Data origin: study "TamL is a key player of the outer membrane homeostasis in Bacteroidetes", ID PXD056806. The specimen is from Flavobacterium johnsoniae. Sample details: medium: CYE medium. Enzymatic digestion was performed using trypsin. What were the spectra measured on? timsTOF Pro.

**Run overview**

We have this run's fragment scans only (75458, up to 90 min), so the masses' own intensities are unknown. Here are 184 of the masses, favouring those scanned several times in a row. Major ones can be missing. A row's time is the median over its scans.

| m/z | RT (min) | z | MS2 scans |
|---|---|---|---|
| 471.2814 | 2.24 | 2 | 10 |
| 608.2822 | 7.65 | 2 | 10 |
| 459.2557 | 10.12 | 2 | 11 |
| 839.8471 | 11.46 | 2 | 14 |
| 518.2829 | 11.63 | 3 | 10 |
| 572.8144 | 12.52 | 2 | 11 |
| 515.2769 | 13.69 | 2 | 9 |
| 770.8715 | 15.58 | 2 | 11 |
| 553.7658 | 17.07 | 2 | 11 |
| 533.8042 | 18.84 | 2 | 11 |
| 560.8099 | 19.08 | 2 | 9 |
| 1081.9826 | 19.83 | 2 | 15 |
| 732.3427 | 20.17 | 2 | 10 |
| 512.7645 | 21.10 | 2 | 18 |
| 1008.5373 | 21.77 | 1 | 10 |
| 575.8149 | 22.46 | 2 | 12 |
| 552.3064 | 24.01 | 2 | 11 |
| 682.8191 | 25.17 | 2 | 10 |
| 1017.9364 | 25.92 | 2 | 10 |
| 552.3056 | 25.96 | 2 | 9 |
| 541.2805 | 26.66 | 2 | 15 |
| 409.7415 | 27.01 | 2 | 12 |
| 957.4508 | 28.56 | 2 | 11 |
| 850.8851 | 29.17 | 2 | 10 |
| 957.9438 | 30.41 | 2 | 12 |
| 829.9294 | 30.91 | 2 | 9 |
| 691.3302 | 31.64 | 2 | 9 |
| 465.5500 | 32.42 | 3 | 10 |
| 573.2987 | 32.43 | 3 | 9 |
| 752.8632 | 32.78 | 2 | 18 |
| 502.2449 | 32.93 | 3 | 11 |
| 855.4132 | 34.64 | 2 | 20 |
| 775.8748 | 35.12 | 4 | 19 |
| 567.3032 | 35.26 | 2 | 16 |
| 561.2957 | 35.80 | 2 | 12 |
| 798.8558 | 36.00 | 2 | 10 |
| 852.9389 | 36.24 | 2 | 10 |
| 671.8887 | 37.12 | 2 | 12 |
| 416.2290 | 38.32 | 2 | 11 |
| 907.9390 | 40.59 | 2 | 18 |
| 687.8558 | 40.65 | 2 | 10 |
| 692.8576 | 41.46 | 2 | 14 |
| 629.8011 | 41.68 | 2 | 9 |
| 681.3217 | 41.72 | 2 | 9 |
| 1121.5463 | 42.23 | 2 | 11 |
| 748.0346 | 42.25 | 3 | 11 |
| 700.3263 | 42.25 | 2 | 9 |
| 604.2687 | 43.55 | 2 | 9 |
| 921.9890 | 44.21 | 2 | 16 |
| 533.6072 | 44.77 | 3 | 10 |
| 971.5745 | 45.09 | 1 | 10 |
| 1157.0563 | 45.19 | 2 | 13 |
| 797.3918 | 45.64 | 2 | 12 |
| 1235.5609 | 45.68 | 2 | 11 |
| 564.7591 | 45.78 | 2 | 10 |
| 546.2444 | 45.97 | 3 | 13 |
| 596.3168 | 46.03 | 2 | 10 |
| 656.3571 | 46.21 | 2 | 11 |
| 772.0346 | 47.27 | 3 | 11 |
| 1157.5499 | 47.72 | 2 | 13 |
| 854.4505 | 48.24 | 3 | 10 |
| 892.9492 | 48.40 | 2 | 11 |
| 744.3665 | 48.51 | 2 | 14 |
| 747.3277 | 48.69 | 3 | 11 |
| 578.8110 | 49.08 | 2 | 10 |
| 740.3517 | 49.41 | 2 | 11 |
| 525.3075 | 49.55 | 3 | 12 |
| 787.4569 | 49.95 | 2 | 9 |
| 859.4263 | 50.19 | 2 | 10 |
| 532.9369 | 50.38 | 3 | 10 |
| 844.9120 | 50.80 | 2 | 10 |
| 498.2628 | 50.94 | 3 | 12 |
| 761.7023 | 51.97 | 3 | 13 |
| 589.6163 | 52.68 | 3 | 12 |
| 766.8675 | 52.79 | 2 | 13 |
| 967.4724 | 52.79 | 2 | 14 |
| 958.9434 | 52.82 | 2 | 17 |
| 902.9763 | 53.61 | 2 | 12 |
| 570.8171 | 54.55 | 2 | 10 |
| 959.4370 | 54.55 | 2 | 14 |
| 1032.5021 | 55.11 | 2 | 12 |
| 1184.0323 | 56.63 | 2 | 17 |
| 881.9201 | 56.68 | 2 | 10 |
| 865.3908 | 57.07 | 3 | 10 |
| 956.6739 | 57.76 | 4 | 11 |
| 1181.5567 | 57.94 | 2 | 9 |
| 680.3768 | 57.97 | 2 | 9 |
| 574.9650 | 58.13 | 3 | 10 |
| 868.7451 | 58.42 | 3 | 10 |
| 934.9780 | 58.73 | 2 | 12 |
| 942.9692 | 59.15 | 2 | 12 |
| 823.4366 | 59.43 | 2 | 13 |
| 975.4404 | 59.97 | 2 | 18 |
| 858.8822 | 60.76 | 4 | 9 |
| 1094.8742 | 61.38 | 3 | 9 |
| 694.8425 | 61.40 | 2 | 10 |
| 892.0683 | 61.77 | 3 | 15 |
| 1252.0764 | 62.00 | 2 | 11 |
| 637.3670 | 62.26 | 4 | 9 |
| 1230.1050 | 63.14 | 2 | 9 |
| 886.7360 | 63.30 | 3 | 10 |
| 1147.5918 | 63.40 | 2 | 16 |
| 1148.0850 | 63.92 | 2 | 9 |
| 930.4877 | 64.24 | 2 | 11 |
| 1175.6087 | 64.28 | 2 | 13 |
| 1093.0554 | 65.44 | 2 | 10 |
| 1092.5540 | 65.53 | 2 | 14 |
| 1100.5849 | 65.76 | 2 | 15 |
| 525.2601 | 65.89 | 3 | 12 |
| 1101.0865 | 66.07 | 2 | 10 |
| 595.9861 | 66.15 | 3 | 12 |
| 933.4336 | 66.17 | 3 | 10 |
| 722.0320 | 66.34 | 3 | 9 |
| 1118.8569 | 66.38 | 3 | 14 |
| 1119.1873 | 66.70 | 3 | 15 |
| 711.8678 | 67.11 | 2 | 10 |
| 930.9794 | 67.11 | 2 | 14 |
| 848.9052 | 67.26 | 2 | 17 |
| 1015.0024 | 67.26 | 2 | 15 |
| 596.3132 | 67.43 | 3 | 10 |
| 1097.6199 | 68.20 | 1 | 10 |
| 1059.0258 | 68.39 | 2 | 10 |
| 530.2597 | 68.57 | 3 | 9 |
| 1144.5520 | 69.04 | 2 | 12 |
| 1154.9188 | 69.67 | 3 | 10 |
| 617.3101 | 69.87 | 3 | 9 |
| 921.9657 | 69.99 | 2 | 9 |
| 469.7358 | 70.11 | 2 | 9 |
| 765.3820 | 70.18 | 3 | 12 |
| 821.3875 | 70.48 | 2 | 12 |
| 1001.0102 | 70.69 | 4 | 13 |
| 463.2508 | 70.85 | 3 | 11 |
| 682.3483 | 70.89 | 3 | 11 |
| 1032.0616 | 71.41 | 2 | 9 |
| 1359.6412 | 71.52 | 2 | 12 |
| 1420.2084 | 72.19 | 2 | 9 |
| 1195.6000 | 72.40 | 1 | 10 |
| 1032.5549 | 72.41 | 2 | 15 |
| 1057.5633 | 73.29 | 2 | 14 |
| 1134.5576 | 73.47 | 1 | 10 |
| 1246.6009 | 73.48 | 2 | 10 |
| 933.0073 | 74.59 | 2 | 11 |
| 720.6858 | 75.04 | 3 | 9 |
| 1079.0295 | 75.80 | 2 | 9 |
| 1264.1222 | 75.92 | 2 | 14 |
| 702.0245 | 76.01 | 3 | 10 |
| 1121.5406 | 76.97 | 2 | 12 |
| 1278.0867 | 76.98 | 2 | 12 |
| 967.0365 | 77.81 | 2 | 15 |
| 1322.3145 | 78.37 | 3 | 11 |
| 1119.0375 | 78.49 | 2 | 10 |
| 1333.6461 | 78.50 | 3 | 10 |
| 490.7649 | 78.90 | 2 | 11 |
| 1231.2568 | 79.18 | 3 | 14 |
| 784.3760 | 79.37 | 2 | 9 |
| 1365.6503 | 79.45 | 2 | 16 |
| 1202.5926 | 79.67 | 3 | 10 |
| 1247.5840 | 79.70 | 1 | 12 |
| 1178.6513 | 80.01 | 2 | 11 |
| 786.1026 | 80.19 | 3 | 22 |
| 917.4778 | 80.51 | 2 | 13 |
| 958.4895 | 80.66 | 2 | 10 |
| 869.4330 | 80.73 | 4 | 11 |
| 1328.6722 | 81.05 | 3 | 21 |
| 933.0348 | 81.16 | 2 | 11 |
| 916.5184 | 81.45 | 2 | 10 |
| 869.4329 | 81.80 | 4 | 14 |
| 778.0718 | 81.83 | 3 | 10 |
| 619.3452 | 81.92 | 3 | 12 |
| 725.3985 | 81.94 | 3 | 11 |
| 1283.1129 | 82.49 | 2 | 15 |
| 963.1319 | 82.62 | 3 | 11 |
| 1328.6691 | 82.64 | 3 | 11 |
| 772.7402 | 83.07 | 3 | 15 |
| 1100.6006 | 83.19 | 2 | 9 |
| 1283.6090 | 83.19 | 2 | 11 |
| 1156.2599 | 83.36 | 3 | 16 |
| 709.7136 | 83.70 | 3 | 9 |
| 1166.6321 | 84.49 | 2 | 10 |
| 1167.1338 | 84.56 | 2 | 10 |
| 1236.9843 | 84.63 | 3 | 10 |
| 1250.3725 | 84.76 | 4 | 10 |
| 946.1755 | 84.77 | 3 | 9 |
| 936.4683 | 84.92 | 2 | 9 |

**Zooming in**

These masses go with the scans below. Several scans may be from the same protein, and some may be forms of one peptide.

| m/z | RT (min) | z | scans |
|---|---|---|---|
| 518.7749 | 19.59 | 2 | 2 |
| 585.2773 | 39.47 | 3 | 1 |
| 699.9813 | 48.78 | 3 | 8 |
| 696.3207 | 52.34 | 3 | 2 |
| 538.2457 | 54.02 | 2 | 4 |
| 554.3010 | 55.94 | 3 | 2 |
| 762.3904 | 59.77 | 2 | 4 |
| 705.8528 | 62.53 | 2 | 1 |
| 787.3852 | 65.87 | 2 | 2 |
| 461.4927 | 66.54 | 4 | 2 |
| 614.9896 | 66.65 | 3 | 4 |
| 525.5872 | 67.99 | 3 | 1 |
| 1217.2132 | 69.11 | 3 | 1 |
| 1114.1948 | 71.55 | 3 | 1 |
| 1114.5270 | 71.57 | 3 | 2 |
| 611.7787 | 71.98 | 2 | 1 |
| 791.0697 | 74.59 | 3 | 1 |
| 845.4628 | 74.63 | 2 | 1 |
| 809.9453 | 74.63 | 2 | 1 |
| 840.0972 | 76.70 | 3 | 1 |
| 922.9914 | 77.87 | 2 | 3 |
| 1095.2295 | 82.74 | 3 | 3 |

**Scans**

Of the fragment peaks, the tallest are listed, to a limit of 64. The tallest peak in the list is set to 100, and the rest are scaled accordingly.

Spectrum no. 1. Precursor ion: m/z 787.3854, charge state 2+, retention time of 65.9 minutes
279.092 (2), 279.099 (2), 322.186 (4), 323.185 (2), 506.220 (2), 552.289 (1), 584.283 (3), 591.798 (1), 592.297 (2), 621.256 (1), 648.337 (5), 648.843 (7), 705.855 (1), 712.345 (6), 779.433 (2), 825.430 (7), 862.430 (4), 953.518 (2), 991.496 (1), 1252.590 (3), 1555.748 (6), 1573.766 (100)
Sequence: YDLNDKIQFDFR, firm
From: Porin (Fjoh_1926, A5FIK3)
Assigned peaks: precursor (1573.766); y6 (825.430); y10^2 isotope (648.843); y5 (712.345); y10^2 (648.337); y2 (322.186); b7 (862.430); y4 (584.283); b10 (1252.590); y7 (953.518); b4 (506.220); b2 (279.099); y11^2 (705.855); b5 (621.256); y9^2 (591.798)

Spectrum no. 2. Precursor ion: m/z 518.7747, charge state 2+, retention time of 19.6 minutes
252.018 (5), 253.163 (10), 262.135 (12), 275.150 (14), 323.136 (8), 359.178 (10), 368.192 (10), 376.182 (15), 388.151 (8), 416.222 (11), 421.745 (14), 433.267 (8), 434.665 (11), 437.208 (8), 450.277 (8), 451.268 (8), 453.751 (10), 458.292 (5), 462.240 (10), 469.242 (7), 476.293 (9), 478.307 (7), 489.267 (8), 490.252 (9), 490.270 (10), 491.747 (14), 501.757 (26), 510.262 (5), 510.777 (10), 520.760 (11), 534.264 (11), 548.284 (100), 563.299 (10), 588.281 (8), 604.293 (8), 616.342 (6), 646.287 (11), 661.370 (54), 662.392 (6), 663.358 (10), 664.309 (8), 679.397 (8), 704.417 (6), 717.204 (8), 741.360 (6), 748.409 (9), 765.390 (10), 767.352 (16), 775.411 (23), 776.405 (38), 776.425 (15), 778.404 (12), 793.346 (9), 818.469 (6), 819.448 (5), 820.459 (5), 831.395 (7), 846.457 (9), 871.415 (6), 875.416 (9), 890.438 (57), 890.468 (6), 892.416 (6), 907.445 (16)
Sequence: LRYDLNDK, firm
From: Porin (Fjoh_1926, A5FIK3)
Assigned peaks: b4 (548.284); b7 (890.438); b5 (661.370); b6 (775.411); y6 (767.352); y3 (376.182); y2 (262.135); b3-NH3 (416.222); b2-NH3 (253.163); y7^2 (462.240); b7-NH3^2 (437.208); y4 (489.267); y5 (604.293); precursor-NH3^2 (510.262)

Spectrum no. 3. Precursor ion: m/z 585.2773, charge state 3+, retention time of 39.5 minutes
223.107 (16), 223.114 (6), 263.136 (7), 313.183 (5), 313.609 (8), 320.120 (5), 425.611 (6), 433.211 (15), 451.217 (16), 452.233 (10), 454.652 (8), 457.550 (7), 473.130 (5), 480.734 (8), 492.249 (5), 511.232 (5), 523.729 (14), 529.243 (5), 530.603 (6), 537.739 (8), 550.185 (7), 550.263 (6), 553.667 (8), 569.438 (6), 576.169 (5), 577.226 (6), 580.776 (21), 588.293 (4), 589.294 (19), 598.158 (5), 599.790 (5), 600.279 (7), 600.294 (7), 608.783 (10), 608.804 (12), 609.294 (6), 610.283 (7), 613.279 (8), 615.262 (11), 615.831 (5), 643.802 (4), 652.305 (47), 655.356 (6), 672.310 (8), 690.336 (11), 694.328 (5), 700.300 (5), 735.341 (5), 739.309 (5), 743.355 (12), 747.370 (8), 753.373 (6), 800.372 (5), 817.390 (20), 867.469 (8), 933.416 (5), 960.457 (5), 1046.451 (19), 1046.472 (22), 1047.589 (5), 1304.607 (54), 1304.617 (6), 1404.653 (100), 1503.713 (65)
Sequence: SYVTSGINDQTHFER, firm
From: Porin (Fjoh_1926, A5FIK3)
Assigned peaks: y12 (1404.653); y13 (1503.713); b12^2 (652.305); y8 (1046.472); y6 (817.390); a2 (223.107); b4 (451.217); b4-H2O (433.211); y8^2 (523.729); y13-H2O^2 (743.355); b7-H2O (690.336); y10^2 (608.783); y5-NH3 (672.310); y10-NH3^2 (600.279); y10-H2O^2 isotope (600.294); internal-YV (263.136); y10-H2O^2 (599.790); y12-NH3^2 (694.328); y6-NH3 (800.372); y4 (588.293); y11-NH3^2 (643.802)

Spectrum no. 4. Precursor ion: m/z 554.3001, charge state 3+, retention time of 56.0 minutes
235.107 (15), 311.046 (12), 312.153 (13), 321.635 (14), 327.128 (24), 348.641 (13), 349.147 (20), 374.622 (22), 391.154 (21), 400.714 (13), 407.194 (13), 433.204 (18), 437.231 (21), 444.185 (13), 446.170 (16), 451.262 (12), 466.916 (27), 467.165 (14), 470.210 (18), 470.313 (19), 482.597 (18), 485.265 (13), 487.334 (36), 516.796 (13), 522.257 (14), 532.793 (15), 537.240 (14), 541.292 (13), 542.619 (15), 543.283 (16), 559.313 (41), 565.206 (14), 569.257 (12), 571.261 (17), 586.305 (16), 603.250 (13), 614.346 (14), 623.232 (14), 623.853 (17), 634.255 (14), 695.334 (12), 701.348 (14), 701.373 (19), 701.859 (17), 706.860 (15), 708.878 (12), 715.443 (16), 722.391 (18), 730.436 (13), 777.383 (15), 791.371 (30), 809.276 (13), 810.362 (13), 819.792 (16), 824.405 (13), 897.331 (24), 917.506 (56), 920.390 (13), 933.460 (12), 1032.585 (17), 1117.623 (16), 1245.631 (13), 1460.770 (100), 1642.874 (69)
Sequence: SITNQSLSDLDAKLR, good
From: Porin (Fjoh_1926, A5FIK3)
Assigned peaks: y13 (1460.770); y8 (917.506); y10^2 (559.313); y4 (487.334); y4-NH3 (470.313); y10 (1117.623); y6 (715.443)

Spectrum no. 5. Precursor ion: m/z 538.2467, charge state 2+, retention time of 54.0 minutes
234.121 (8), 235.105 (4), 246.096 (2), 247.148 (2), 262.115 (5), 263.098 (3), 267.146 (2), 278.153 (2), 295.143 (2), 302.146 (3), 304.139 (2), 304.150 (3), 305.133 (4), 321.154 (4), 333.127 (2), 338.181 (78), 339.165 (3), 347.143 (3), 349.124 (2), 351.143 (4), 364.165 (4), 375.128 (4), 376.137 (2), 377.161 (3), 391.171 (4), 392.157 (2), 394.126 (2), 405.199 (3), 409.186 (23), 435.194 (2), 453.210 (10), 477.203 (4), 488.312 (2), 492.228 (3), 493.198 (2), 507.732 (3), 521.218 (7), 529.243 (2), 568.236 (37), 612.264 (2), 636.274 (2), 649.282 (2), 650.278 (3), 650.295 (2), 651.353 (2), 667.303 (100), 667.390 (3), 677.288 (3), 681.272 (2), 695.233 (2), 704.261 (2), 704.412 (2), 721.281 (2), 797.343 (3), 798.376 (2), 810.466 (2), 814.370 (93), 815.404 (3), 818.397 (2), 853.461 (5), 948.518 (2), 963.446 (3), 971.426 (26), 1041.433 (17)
Sequence: NFFVDDYR, firm
From: Porin (Fjoh_1926, A5FIK3)
Assigned peaks: y5 (667.303); y6 (814.370); y2 (338.181); y4 (568.236); b3 (409.186); y3 (453.210); a2 (234.121); b2 (262.115); b3-H2O (391.171); y2-NH3 (321.154); y6-NH3 (797.343); y5-NH3 (650.278); b3-NH3 (392.157); precursor-H2O^2 (529.243); internal-DDY (394.126); y3-H2O (435.194); b6-NH3 (721.281); internal-FF (295.143)

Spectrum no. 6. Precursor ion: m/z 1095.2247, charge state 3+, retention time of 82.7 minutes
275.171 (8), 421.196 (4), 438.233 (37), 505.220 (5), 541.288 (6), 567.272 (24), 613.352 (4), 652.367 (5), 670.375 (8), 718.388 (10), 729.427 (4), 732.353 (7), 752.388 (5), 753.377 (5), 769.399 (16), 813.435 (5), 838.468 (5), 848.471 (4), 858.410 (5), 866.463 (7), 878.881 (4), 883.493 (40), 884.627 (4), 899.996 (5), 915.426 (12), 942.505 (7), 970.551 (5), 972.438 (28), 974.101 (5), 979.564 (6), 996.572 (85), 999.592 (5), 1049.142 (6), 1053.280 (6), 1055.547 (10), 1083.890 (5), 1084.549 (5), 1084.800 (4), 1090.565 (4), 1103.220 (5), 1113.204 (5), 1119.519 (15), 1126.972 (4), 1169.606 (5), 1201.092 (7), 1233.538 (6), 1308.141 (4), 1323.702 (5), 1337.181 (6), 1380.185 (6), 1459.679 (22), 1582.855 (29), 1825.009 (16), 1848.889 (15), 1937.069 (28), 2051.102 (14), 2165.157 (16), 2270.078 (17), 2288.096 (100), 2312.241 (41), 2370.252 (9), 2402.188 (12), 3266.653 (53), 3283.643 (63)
Sequence: ILIDASGNVIPDNLFLQINNFGGQYEYQK, firm
From: Porin (Fjoh_1926, A5FIK3)
Assigned peaks: y19 (2288.096); b10 (996.572); precursor (3283.643); b21 (2312.241); b9 (883.493); y3 (438.233); b15 (1582.855); b18 (1937.069); y8 (972.438); y4 (567.272); y19-H2O (2270.078); b20 (2165.157); y15 (1848.889); y9 (1119.519); b19 (2051.102); y7 (915.426); b7 (670.375); y2 (275.171); b9-NH3 (866.463); y20^2 (1201.092); y10 (1233.538); b10-NH3 (979.564); y6 (858.410); b7-H2O (652.367); y6-NH3^2 (421.196); b6 (613.352)

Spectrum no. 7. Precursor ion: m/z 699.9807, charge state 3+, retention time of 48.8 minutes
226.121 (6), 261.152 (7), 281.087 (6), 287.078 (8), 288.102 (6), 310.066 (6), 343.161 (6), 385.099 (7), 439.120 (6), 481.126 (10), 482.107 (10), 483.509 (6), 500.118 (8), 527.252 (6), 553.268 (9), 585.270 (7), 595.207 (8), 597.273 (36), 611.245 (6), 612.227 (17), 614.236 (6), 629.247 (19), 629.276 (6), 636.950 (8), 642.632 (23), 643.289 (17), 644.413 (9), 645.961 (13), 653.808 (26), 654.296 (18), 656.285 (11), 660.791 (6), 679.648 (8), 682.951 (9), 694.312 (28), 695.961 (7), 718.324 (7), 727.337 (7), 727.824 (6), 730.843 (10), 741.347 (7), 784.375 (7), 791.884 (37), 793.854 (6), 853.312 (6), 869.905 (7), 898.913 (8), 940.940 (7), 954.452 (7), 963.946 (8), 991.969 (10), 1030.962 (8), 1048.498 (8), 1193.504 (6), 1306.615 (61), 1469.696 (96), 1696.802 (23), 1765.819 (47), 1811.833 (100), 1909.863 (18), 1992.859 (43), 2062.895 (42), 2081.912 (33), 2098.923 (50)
Sequence: DGN(deam)NNLYINHQFNYENK, tentative or DGNN(deam)NLYINHQFNYENK, tentative
The peaks do not settle the modification site.
From: Porin (Fjoh_1926, A5FIK3)
Assigned peaks for the first candidate: y11 (1469.696); y10 (1306.615); y12^2 (791.884); y9^2 (597.273); precursor-NH3^3 (694.312); y10^2 (653.808); y15^3 (642.632); y13 (1696.802); b6 (629.247); b6-NH3 (612.227); y16^2 (991.969); y4 (553.268); b4-NH3 (385.099); y2 (261.152); y15-H2O^2 (954.452); b6-H2O (611.245)

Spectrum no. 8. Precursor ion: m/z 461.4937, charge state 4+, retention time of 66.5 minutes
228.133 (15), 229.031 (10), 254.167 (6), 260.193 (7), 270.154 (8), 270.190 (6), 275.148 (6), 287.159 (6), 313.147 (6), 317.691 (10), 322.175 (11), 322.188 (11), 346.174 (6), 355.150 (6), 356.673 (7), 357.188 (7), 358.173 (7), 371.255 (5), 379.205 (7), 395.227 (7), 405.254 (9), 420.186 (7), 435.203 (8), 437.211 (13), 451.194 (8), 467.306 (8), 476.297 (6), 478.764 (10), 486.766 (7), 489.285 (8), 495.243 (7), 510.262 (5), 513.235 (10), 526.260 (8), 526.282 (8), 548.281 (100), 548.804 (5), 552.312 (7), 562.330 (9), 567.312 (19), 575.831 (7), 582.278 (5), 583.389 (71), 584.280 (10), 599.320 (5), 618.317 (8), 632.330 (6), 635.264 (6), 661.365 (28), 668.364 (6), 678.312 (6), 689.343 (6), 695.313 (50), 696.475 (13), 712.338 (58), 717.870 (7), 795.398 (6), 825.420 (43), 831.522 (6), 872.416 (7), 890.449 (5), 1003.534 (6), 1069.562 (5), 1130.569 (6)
Compared with scan 1, the neutral mass is about 269.19 Da heavier. Recurring here: scan 1's y2, y4, y5 and y6. Shifted by that mass: scan 1's b2 to 548.281 (b4 here).
Sequence: LRYDLNDKIQFDFR, firm
From: Porin (Fjoh_1926, A5FIK3)
Assigned peaks: b4 (548.281); y5 (712.338); y5-NH3 (695.313); y6 (825.420); b5 (661.365); internal-LN (228.133); y3 (437.211); y2 (322.188); y4 (584.280); a3 (405.254); y8-NH3^2 (526.260); y3-NH3 (420.186); b6-H2O^2 (379.205); b7-H2O (872.416); y5^2 (356.673); internal-NDK (358.173); b2 (270.190)

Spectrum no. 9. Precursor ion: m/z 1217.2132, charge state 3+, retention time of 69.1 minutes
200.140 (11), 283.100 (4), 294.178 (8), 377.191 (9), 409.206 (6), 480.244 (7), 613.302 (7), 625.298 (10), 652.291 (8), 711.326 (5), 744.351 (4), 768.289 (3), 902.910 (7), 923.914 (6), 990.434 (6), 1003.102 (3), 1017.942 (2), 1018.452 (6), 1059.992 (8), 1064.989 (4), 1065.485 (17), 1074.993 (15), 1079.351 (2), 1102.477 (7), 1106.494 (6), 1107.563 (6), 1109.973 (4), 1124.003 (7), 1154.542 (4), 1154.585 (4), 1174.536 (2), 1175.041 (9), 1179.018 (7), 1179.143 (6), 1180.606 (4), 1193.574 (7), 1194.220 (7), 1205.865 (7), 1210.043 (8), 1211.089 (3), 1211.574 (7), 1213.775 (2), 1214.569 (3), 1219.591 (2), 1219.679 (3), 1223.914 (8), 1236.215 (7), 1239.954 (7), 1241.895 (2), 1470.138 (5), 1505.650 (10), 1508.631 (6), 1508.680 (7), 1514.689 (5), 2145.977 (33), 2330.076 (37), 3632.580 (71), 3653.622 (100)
Sequence: ALNVHYTYQDNLNEENGGITTAEDFESGSADFK, good
From: Porin (Fjoh_1926, A5FIK3)
Assigned peaks: b21-H2O (2330.076); b19 (2145.977); y2 (294.178); b22^2 (1210.043); y4 (480.244); y10 (1102.477); b20^2 (1124.003); b15^2 (902.910); y3 (409.206); y7 (711.326); b26^2 (1470.138); b19-NH3^2 (1064.989); b21^2 (1174.536)

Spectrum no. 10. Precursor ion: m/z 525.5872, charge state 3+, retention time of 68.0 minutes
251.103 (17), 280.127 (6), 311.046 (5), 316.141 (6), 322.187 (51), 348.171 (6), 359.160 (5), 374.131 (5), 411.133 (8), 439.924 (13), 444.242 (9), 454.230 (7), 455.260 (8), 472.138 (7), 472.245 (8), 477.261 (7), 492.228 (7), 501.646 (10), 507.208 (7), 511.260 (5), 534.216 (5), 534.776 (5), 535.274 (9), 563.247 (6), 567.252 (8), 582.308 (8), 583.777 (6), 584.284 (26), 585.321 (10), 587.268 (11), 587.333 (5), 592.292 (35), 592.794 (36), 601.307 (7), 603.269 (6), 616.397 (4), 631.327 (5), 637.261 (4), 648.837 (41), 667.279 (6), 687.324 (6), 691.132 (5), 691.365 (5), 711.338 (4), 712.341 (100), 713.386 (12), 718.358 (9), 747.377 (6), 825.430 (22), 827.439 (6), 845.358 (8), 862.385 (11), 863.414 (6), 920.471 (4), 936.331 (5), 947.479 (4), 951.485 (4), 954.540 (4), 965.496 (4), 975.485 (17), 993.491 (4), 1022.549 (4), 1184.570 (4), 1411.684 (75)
Compared with scan 1, this peptide measures about 0.98 Da heavier. The peaks in common include scan 1's y2, y4, y5 and y6. Shifted by that mass, divided by the ion's charge: that scan's b4 to 507.208, b7 to 863.414, y9^2 to 592.292, y10^2 to 648.837.
Sequence: YDLN(deam)DKIQFDFR, firm
From: Porin (Fjoh_1926, A5FIK3)
Assigned peaks: y5 (712.341); y11 (1411.684); y2 (322.187); y10^2 (648.837); y9^2 isotope (592.794); y9^2 (592.292); y4 (584.284); y6 (825.430); a2 (251.103); y4-NH3 (567.252); y7^2 (477.261); b4 (507.208); b7 (863.414); y9-NH3^2 (583.777); y8^2 (534.776)

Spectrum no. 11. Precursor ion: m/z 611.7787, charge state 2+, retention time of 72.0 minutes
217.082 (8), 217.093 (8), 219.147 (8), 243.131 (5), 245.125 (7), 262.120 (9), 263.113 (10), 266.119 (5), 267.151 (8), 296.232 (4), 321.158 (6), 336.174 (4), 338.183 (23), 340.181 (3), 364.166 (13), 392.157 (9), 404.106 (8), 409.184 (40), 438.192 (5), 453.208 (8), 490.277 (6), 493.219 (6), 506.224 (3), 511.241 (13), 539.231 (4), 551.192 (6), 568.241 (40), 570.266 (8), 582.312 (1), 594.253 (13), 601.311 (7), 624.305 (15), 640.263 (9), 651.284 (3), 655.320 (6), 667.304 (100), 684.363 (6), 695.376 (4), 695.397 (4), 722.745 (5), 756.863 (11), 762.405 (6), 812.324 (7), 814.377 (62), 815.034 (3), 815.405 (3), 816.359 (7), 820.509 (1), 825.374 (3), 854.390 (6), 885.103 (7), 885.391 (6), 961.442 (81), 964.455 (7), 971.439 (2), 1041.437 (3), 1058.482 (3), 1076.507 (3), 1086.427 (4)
Against scan 5, this peptide measures about 147.06 Da heavier. The peaks in common include scan 5's y2, y3, y4, y5 and y6. Moved by the same mass: scan 5's b2 to 409.184 (b3 here).
Sequence: FNFFVDDYR, firm
From: Porin (Fjoh_1926, A5FIK3)
Assigned peaks: y5 (667.304); y7 (961.442); y6 (814.377); b3 (409.184); y4 (568.241); y2 (338.183); b3-NH3 (392.157); b2 (262.120); y3 (453.208); b5 (655.320); y2-NH3 (321.158); b7 (885.391); b4-NH3 (539.231)

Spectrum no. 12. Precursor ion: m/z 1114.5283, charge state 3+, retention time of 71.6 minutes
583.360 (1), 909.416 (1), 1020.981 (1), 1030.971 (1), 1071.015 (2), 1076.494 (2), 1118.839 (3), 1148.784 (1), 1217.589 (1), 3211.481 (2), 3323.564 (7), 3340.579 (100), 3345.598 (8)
Sequence: NINKLPNNNYNLYQSSYVEYNWSNNFK isolated at M+1, tentative or NINKLPNNNYNLYQSSYVEYNWSNDFK, speculative
Different peptides fit this precursor.
From: Porin (Fjoh_1926, A5FIK3), if the peptide is right
Assigned peaks for the first candidate: precursor (3340.579); y7 (909.416); b5 (583.360); b17^2 (1020.981)

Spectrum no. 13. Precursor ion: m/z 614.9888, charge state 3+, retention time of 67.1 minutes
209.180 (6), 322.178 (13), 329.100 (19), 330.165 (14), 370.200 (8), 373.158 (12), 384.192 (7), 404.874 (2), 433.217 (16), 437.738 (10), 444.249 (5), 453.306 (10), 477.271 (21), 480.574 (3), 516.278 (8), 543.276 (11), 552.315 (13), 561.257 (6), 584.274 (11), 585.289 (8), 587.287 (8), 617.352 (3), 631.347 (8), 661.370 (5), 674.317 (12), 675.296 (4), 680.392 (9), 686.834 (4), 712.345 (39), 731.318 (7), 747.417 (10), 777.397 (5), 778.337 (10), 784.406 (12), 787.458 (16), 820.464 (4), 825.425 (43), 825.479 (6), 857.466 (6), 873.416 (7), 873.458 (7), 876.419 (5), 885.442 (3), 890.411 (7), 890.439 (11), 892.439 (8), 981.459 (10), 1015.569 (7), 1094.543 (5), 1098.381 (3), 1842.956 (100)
The same neutral mass as scan 8, at another charge. The peaks in common include that scan's b5, y4, y5 and y6.
Sequence: LRYDLNDKIQFDFR, good
From: Porin (Fjoh_1926, A5FIK3)
Assigned peaks: precursor (1842.956); y6 (825.425); y5 (712.345); y7^2 (477.271); b5-H2O^2 (322.178); y4 (584.274); b7 (890.439); b7-NH3 (873.416); b5 (661.370)

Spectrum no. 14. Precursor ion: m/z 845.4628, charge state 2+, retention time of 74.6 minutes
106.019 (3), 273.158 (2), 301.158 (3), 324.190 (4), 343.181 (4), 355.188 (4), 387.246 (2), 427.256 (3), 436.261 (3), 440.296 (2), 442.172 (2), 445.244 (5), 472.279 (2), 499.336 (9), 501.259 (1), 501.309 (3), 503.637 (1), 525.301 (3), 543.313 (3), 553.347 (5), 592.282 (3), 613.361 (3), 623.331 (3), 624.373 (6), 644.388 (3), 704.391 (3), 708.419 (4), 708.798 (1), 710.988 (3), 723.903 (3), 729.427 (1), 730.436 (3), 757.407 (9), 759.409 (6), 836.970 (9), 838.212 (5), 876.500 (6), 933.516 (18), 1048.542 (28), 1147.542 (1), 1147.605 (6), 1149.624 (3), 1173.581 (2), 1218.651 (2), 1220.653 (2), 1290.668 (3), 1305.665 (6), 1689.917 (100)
Sequence: ATVLSAVDGFTEPVKR, firm
From: Porin (Fjoh_1926, A5FIK3)
Assigned peaks: precursor (1689.917); y9 (1048.542); y8 (933.516); b8 (757.407); y4 (499.336); y10 (1147.605); b7-H2O (624.373); y12 (1305.665); y14^2 (759.409); y7 (876.500); b6 (543.313); b6-H2O (525.301); b12-H2O (1173.581); b5 (472.279); y11 (1218.651); y6 (729.427)

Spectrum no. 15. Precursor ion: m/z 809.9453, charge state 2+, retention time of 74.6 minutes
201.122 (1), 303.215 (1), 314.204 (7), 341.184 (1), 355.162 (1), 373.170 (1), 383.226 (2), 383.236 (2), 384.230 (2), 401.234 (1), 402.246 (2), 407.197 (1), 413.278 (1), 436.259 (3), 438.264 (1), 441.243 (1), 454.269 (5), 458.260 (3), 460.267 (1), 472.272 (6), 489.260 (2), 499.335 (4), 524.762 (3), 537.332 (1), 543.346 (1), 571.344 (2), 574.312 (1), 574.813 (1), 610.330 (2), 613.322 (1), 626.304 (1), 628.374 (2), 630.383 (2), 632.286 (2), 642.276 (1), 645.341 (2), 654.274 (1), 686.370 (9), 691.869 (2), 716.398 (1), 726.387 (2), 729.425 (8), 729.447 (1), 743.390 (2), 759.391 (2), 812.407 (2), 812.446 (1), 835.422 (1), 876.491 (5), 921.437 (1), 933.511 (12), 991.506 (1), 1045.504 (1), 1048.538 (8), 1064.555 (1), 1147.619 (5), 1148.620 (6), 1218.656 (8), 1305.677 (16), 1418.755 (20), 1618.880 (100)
Against scan 14, the neutral mass is about 71.04 Da lighter. Shared peaks include scan 14's y4, y6, y7, y8, y9, y10, y11 and y12. Shifted by that mass: that scan's b5 to 401.234 (b4 here), b6 to 472.272 (b5 here), b8 to 686.370 (b7 here).
Sequence: TVLSAVDGFTEPVKR, firm
From: Porin (Fjoh_1926, A5FIK3)
Assigned peaks: precursor (1618.880); y13 (1418.755); y12 (1305.677); y8 (933.511); b7 (686.370); y6 (729.425); y9 (1048.538); y11 (1218.656); b3 (314.204); b5 (472.272); y10 isotope (1148.620); b5-H2O (454.269); y10 (1147.619); y7 (876.491); y4 (499.335); y8-H2O^2 (458.260); y5 (628.374); b4-H2O (383.226); b6 (571.344); b8 (743.390); b2 (201.122); b4 (401.234); y2 (303.215); y10^2 isotope (574.813); internal-SAVD (373.170); y10^2 (574.312); a6 (543.346); b10 (991.506)

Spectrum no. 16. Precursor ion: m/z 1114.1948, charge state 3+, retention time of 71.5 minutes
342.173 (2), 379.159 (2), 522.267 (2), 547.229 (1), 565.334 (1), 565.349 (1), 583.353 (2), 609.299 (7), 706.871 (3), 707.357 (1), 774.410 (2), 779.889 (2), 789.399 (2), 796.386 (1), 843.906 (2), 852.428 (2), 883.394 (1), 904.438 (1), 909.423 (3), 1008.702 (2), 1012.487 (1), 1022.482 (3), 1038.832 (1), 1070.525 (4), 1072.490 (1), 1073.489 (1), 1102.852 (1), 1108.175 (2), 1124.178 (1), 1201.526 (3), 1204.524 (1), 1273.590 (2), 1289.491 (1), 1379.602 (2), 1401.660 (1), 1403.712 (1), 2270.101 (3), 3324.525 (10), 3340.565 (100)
Sequence: NINKLPNNNYNLYQSSYVEYNWSNNFK, good
From: Porin (Fjoh_1926, A5FIK3)
Assigned peaks: precursor (3340.565); y5 (609.299); b18^2 (1070.525); y9 (1201.526); b12^2 (706.871); y7 (909.423); y22^2 (1379.602); y4 (522.267); b5 (583.353); precursor-H2O^3 (1108.175); b14-NH3^2 (843.906); b13-NH3^2 (779.889); b3 (342.173); internal-YQS (379.159); b21^2 (1273.590); b14^2 (852.428); y14^2 (883.394); b17-NH3^2 (1012.487); b5-H2O (565.349); y8 (1072.490); b23-NH3^2 (1401.660)

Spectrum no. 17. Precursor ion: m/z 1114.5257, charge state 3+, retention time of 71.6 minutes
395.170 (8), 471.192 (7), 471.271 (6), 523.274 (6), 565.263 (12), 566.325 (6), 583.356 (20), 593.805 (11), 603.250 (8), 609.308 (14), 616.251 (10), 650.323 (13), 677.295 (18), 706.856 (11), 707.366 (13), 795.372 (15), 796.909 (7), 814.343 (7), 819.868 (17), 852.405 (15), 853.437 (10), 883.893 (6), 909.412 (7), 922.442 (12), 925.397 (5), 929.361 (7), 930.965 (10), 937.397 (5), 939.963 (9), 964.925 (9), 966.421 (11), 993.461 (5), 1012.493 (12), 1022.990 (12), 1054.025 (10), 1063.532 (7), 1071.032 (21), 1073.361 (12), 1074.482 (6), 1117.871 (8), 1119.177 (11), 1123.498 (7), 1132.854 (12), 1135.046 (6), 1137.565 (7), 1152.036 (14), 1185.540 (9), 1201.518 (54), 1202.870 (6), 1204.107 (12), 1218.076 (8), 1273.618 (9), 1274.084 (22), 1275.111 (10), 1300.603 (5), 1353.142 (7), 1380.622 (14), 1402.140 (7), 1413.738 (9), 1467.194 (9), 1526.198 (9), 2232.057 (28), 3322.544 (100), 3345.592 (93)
Sequence: NINKLPNNNYNLYQSSYVEYNWSNNFK isolated at M+1, good
From: Porin (Fjoh_1926, A5FIK3)
Assigned peaks: y9 (1201.518); y20^2 (1274.084); b5 (583.356); y6 (795.372); y5 (609.308); b11^2 (650.323); b17-NH3^2 (1012.493); b12^2 (706.856); b16-NH3^2 (930.965); b21^2 (1273.618); b24^2 (1467.194); y15^2 (964.925); internal-PNNNY (603.250); y7 (909.412); b5-NH3 (566.325); b19^2 (1135.046); y10 (1300.603)

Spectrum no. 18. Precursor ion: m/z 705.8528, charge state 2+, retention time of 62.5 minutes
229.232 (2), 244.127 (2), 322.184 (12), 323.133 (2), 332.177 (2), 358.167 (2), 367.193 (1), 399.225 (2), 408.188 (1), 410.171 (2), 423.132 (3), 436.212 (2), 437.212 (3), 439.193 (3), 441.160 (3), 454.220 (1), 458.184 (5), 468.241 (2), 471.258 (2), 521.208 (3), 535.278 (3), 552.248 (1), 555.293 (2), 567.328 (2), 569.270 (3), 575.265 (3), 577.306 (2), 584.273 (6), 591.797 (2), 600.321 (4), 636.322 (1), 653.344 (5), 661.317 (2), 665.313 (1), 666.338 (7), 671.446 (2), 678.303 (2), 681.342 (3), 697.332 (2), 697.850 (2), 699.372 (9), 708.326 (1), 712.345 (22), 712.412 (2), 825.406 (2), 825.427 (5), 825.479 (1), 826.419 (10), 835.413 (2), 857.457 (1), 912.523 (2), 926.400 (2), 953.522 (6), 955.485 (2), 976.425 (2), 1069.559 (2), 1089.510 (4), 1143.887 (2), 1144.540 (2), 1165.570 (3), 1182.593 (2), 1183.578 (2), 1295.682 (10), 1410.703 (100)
Compared with scan 1, the neutral mass is about 163.07 Da lighter. Shared peaks include scan 1's y2, y4, y5, y6, y7 and y9^2. Shifted by that mass: scan 1's b5 to 458.184 (b4 here), b7 to 699.372 (b6 here), b10 to 1089.510 (b9 here).
Sequence: DLNDKIQFDFR, firm
From: Porin (Fjoh_1926, A5FIK3)
Assigned peaks: precursor (1410.703); y5 (712.345); y2 (322.184); y10 (1295.682); b6 (699.372); y7 (953.522); y4 (584.273); b4 (458.184); y6 (825.427); b9 (1089.510); y3 (437.212); b4-NH3 (441.160); y9-NH3 (1165.570); precursor-NH3^2 (697.332); internal-FDF (410.171); y9^2 (591.797); y9 (1182.593); internal-LNDK (471.258)

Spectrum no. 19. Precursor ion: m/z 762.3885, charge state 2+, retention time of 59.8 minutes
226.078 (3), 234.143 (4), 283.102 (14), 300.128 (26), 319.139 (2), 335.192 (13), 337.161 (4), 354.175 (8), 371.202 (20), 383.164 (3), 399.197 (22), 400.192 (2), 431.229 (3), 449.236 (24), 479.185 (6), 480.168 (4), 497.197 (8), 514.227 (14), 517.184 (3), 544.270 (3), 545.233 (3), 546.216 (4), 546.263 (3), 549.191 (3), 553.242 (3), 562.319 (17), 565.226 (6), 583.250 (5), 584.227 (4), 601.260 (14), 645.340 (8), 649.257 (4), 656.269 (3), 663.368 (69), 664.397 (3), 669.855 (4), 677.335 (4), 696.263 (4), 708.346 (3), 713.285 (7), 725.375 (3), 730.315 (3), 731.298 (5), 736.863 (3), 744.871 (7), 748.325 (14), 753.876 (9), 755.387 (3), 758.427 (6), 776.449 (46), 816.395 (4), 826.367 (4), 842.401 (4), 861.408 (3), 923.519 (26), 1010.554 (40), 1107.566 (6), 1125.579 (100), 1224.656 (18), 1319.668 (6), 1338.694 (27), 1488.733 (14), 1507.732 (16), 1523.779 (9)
Sequence: GQNVDSFITLNTSK, firm
From: Porin (Fjoh_1926, A5FIK3)
Assigned peaks: y10 (1125.579); y6 (663.368); y7 (776.449); y9 (1010.554); y12 (1338.694); y8 (923.519); b3 (300.128); y4 (449.236); b4 (399.197); a4 (371.202); y11 (1224.656); y5 (562.319); b3-NH3 (283.102); b6 (601.260); b7 (748.325); b5 (514.227); y3 (335.192); precursor-NH3^2 (753.876); precursor (1523.779); b5-NH3 (497.197); y10-H2O (1107.566); b6-H2O (583.250); b7-NH3 (731.298); y12^2 (669.855); b6-NH3 (584.227); y2 (234.143); y4-H2O (431.229); b8 (861.408); b7-H2O (730.315); y13-NH3^2 (725.375)

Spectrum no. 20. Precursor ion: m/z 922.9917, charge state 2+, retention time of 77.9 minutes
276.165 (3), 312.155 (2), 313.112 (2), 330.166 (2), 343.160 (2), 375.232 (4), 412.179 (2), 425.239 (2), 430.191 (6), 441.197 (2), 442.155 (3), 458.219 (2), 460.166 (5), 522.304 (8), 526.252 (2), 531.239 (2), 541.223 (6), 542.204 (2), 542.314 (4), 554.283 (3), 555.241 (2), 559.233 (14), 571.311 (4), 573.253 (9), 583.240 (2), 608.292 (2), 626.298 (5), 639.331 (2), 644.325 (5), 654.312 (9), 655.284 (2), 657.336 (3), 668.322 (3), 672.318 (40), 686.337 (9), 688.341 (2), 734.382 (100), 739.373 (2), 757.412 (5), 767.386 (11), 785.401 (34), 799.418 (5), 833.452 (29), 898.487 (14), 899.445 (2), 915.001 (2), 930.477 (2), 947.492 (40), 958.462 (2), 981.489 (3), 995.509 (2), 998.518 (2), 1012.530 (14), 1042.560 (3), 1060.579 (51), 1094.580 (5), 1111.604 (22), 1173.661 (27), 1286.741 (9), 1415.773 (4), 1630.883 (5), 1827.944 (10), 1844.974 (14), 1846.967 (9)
Sequence: VDQSELILNVPDFVTR, firm
From: Porin (Fjoh_1926, A5FIK3)
Assigned peaks: y6 (734.382); y9 (1060.579); y8 (947.492); b6 (672.318); b7 (785.401); y7 (833.452); y10 (1173.661); b10 (1111.604); precursor (1844.974); b5 (559.233); b8 (898.487); b9 (1012.530); b7-H2O (767.386); b6-H2O (654.312); y11 (1286.741); y4 (522.304); b5-H2O (541.223); b4 (430.191); y14 (1630.883); a6 (644.325); a7 (757.412); internal-DQSE (460.166); b10-NH3 (1094.580); y12 (1415.773); y3 (375.232); y2 (276.165); y9-H2O (1042.560); b3 (343.160); b9-NH3 (995.509); b5-NH3 (542.204); b6-NH3 (655.284); b4-H2O (412.179); internal-VPD (312.155); internal-SEL (330.166); y8-NH3 (930.477); a5 (531.239)

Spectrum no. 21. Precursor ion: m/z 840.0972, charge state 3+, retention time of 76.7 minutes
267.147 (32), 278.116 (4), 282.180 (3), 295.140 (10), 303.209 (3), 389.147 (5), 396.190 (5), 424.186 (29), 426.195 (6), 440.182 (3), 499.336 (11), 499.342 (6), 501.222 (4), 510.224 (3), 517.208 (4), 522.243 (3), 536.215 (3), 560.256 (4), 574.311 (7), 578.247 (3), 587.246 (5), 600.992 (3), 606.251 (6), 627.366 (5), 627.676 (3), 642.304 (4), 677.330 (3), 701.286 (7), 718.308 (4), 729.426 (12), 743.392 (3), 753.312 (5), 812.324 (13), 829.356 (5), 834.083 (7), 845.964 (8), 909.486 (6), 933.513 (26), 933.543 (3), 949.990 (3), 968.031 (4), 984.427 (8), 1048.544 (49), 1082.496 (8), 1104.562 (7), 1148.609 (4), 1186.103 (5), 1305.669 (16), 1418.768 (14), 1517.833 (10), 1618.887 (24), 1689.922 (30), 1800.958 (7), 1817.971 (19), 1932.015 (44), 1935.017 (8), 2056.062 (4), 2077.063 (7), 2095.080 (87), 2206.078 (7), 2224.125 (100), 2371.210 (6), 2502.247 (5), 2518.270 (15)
Compared with scan 14, this peptide measures about 828.36 Da heavier. Recurring here: that scan's y4, y6, y8, y9 and y12.
Sequence: FFEYNQATVLSAVDGFTEPVKR, firm
From: Porin (Fjoh_1926, A5FIK3)
Assigned peaks: y20 (2224.125); y19 (2095.080); y9 (1048.544); y18 (1932.015); a2 (267.147); y16 (1689.922); b3 (424.186); y8 (933.513); y15 (1618.887); y17 (1817.971); y12 (1305.669); precursor (2518.270); y13 (1418.768); b6-NH3 (812.324); y6 (729.426); y4 (499.336); b2 (295.140); y14 (1517.833); b8-NH3 (984.427); b9-H2O (1082.496); y19-H2O (2077.063); y20-H2O (2206.078); b5 (701.286); y10^2 (574.311); y17-NH3 (1800.958); precursor-H2O^3 (834.083); y17^2 (909.486); y21 (2371.210); b4 (587.246); b6 (829.356); y21^2 (1186.103); a3 (396.190); internal-YN (278.116); internal-FEY (440.182); y2 (303.209)

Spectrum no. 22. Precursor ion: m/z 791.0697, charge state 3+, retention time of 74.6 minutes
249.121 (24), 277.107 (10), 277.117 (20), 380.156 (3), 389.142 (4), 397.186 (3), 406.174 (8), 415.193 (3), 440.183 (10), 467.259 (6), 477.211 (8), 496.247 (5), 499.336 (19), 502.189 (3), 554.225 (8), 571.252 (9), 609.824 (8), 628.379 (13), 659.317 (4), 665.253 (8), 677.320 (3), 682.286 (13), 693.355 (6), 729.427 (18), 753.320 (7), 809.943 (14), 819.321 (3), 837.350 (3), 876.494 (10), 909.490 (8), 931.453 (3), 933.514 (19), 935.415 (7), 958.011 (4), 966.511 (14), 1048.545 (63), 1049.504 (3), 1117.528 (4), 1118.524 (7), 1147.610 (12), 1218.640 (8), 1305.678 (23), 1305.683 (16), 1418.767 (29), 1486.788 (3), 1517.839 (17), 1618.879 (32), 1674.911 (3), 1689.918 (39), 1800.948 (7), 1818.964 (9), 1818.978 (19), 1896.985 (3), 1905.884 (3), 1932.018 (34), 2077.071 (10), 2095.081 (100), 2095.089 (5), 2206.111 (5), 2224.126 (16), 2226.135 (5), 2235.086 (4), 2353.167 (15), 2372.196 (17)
Relative to scan 21, this peptide measures about 147.08 Da lighter. Recurring here: scan 21's y13, y14, y15, y16, y17^2, y18, y19 and y20. Shifted by that mass: scan 21's b6 to 682.286 (b5 here).
Sequence: FEYNQATVLSAVDGFTEPVKR, firm
From: Porin (Fjoh_1926, A5FIK3)
Assigned peaks: y19 (2095.081); y9 (1048.545); y16 (1689.918); y18 (1932.018); y15 (1618.879); y13 (1418.767); a2 (249.121); y12 (1305.678); b2 (277.117); y4 (499.336); y8 (933.514); y6 (729.427); y14 (1517.839); y20 (2224.126); y15^2 (809.943); y18^2 (966.511); b5 (682.286); y5 (628.379); y10 (1147.610); y19-H2O (2077.071); b3 (440.183); y7 (876.494); internal-YNQ (406.174); y11 (1218.640); y11^2 (609.824); b4 (554.225); b5-NH3 (665.253); internal-YNQA (477.211); y17^2 (909.490); b6 (753.320); y17-NH3 (1800.948); y8^2 (467.259); y20-H2O (2206.111); b7-NH3 (837.350); b9-NH3 (1049.504); internal-NQAT (415.193)

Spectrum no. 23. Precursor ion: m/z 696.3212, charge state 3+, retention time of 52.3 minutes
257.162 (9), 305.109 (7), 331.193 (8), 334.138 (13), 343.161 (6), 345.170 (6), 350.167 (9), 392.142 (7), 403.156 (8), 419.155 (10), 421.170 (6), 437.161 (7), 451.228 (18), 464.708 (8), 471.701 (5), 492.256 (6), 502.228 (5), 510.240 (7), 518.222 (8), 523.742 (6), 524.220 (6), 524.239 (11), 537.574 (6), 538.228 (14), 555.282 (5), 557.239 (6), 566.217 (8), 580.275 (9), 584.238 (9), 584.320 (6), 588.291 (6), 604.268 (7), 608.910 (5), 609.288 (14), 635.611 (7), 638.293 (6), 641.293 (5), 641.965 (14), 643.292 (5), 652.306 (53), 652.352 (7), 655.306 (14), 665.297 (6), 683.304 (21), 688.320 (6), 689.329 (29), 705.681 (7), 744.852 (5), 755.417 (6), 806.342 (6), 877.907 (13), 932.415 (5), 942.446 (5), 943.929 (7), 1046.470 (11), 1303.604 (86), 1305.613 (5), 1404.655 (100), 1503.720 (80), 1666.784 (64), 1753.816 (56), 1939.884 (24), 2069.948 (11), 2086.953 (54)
Against scan 3, the neutral mass is about 333.13 Da heavier. The peaks in common include scan 3's y4, y8, y8^2, y12 and y13.
Sequence: FGESYVTSGINDQTHFER, firm
From: Porin (Fjoh_1926, A5FIK3)
Assigned peaks: y12 (1404.655); y11 (1303.604); y13 (1503.720); y14 (1666.784); y15 (1753.816); precursor (2086.953); y11^2 (652.306); y5 (689.329); y17 (1939.884); b6 (683.304); y3 (451.228); a6 (655.306); b3 (334.138); y8 (1046.470); b5 (584.238); y9^2 (580.275); b5-H2O (566.217); b4-H2O (403.156); y4 (588.291); b4 (421.170); y8^2 (523.742); b6-H2O (665.297); y5^2 (345.170); internal-IND (343.161); y11-H2O^2 (643.292); y7 (932.415)

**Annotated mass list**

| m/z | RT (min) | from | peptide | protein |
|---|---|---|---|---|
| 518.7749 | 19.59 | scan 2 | LRYDLNDK | Porin (A5FIK3) |
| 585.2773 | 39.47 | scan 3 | SYVTSGINDQTHFER | Porin (A5FIK3) |
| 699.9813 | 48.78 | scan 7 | DGN(deam)NNLYINHQFNYENK (site uncertain) | Porin (A5FIK3) |
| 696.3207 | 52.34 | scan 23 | FGESYVTSGINDQTHFER | Porin (A5FIK3) |
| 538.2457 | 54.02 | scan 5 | NFFVDDYR | Porin (A5FIK3) |
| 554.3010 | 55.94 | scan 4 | SITNQSLSDLDAKLR | Porin (A5FIK3) |
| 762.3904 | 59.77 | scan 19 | GQNVDSFITLNTSK | Porin (A5FIK3) |
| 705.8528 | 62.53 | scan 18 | DLNDKIQFDFR | Porin (A5FIK3) |
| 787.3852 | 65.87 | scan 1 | YDLNDKIQFDFR | Porin (A5FIK3) |
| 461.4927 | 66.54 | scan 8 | LRYDLNDKIQFDFR | Porin (A5FIK3) |
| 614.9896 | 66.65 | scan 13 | LRYDLNDKIQFDFR | Porin (A5FIK3) |
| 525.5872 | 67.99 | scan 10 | YDLN(deam)DKIQFDFR | Porin (A5FIK3) |
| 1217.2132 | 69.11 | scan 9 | ALNVHYTYQDNLNEENGGITTAEDFESGSADFK | Porin (A5FIK3) |
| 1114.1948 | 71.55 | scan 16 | NINKLPNNNYNLYQSSYVEYNWSNNFK | Porin (A5FIK3) |
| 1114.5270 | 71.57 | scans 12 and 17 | NINKLPNNNYNLYQSSYVEYNWSNNFK isolated at M+1 | Porin (A5FIK3) |
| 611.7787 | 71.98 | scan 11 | FNFFVDDYR | Porin (A5FIK3) |
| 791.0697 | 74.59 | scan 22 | FEYNQATVLSAVDGFTEPVKR | Porin (A5FIK3) |
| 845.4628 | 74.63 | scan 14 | ATVLSAVDGFTEPVKR | Porin (A5FIK3) |
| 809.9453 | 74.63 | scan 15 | TVLSAVDGFTEPVKR | Porin (A5FIK3) |
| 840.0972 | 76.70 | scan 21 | FFEYNQATVLSAVDGFTEPVKR | Porin (A5FIK3) |
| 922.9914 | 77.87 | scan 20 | VDQSELILNVPDFVTR | Porin (A5FIK3) |
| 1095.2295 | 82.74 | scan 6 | ILIDASGNVIPDNLFLQINNFGGQYEYQK | Porin (A5FIK3) |

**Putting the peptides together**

- Scans 1, 2, 3, 4, 5, 6, 7, 8, 9, 10, 11, 13, 14, 15, 16, 17, 18, 19, 20, 21, 22 and 23: 19 peptides of Porin (Fjoh_1926, A5FIK3). These scans cover residues 150-163, 204-236, 269-325, 342-350, 358-386, 398-424, 427-453 and 536-551 of its 657 residues. Scan 12 may belong here too.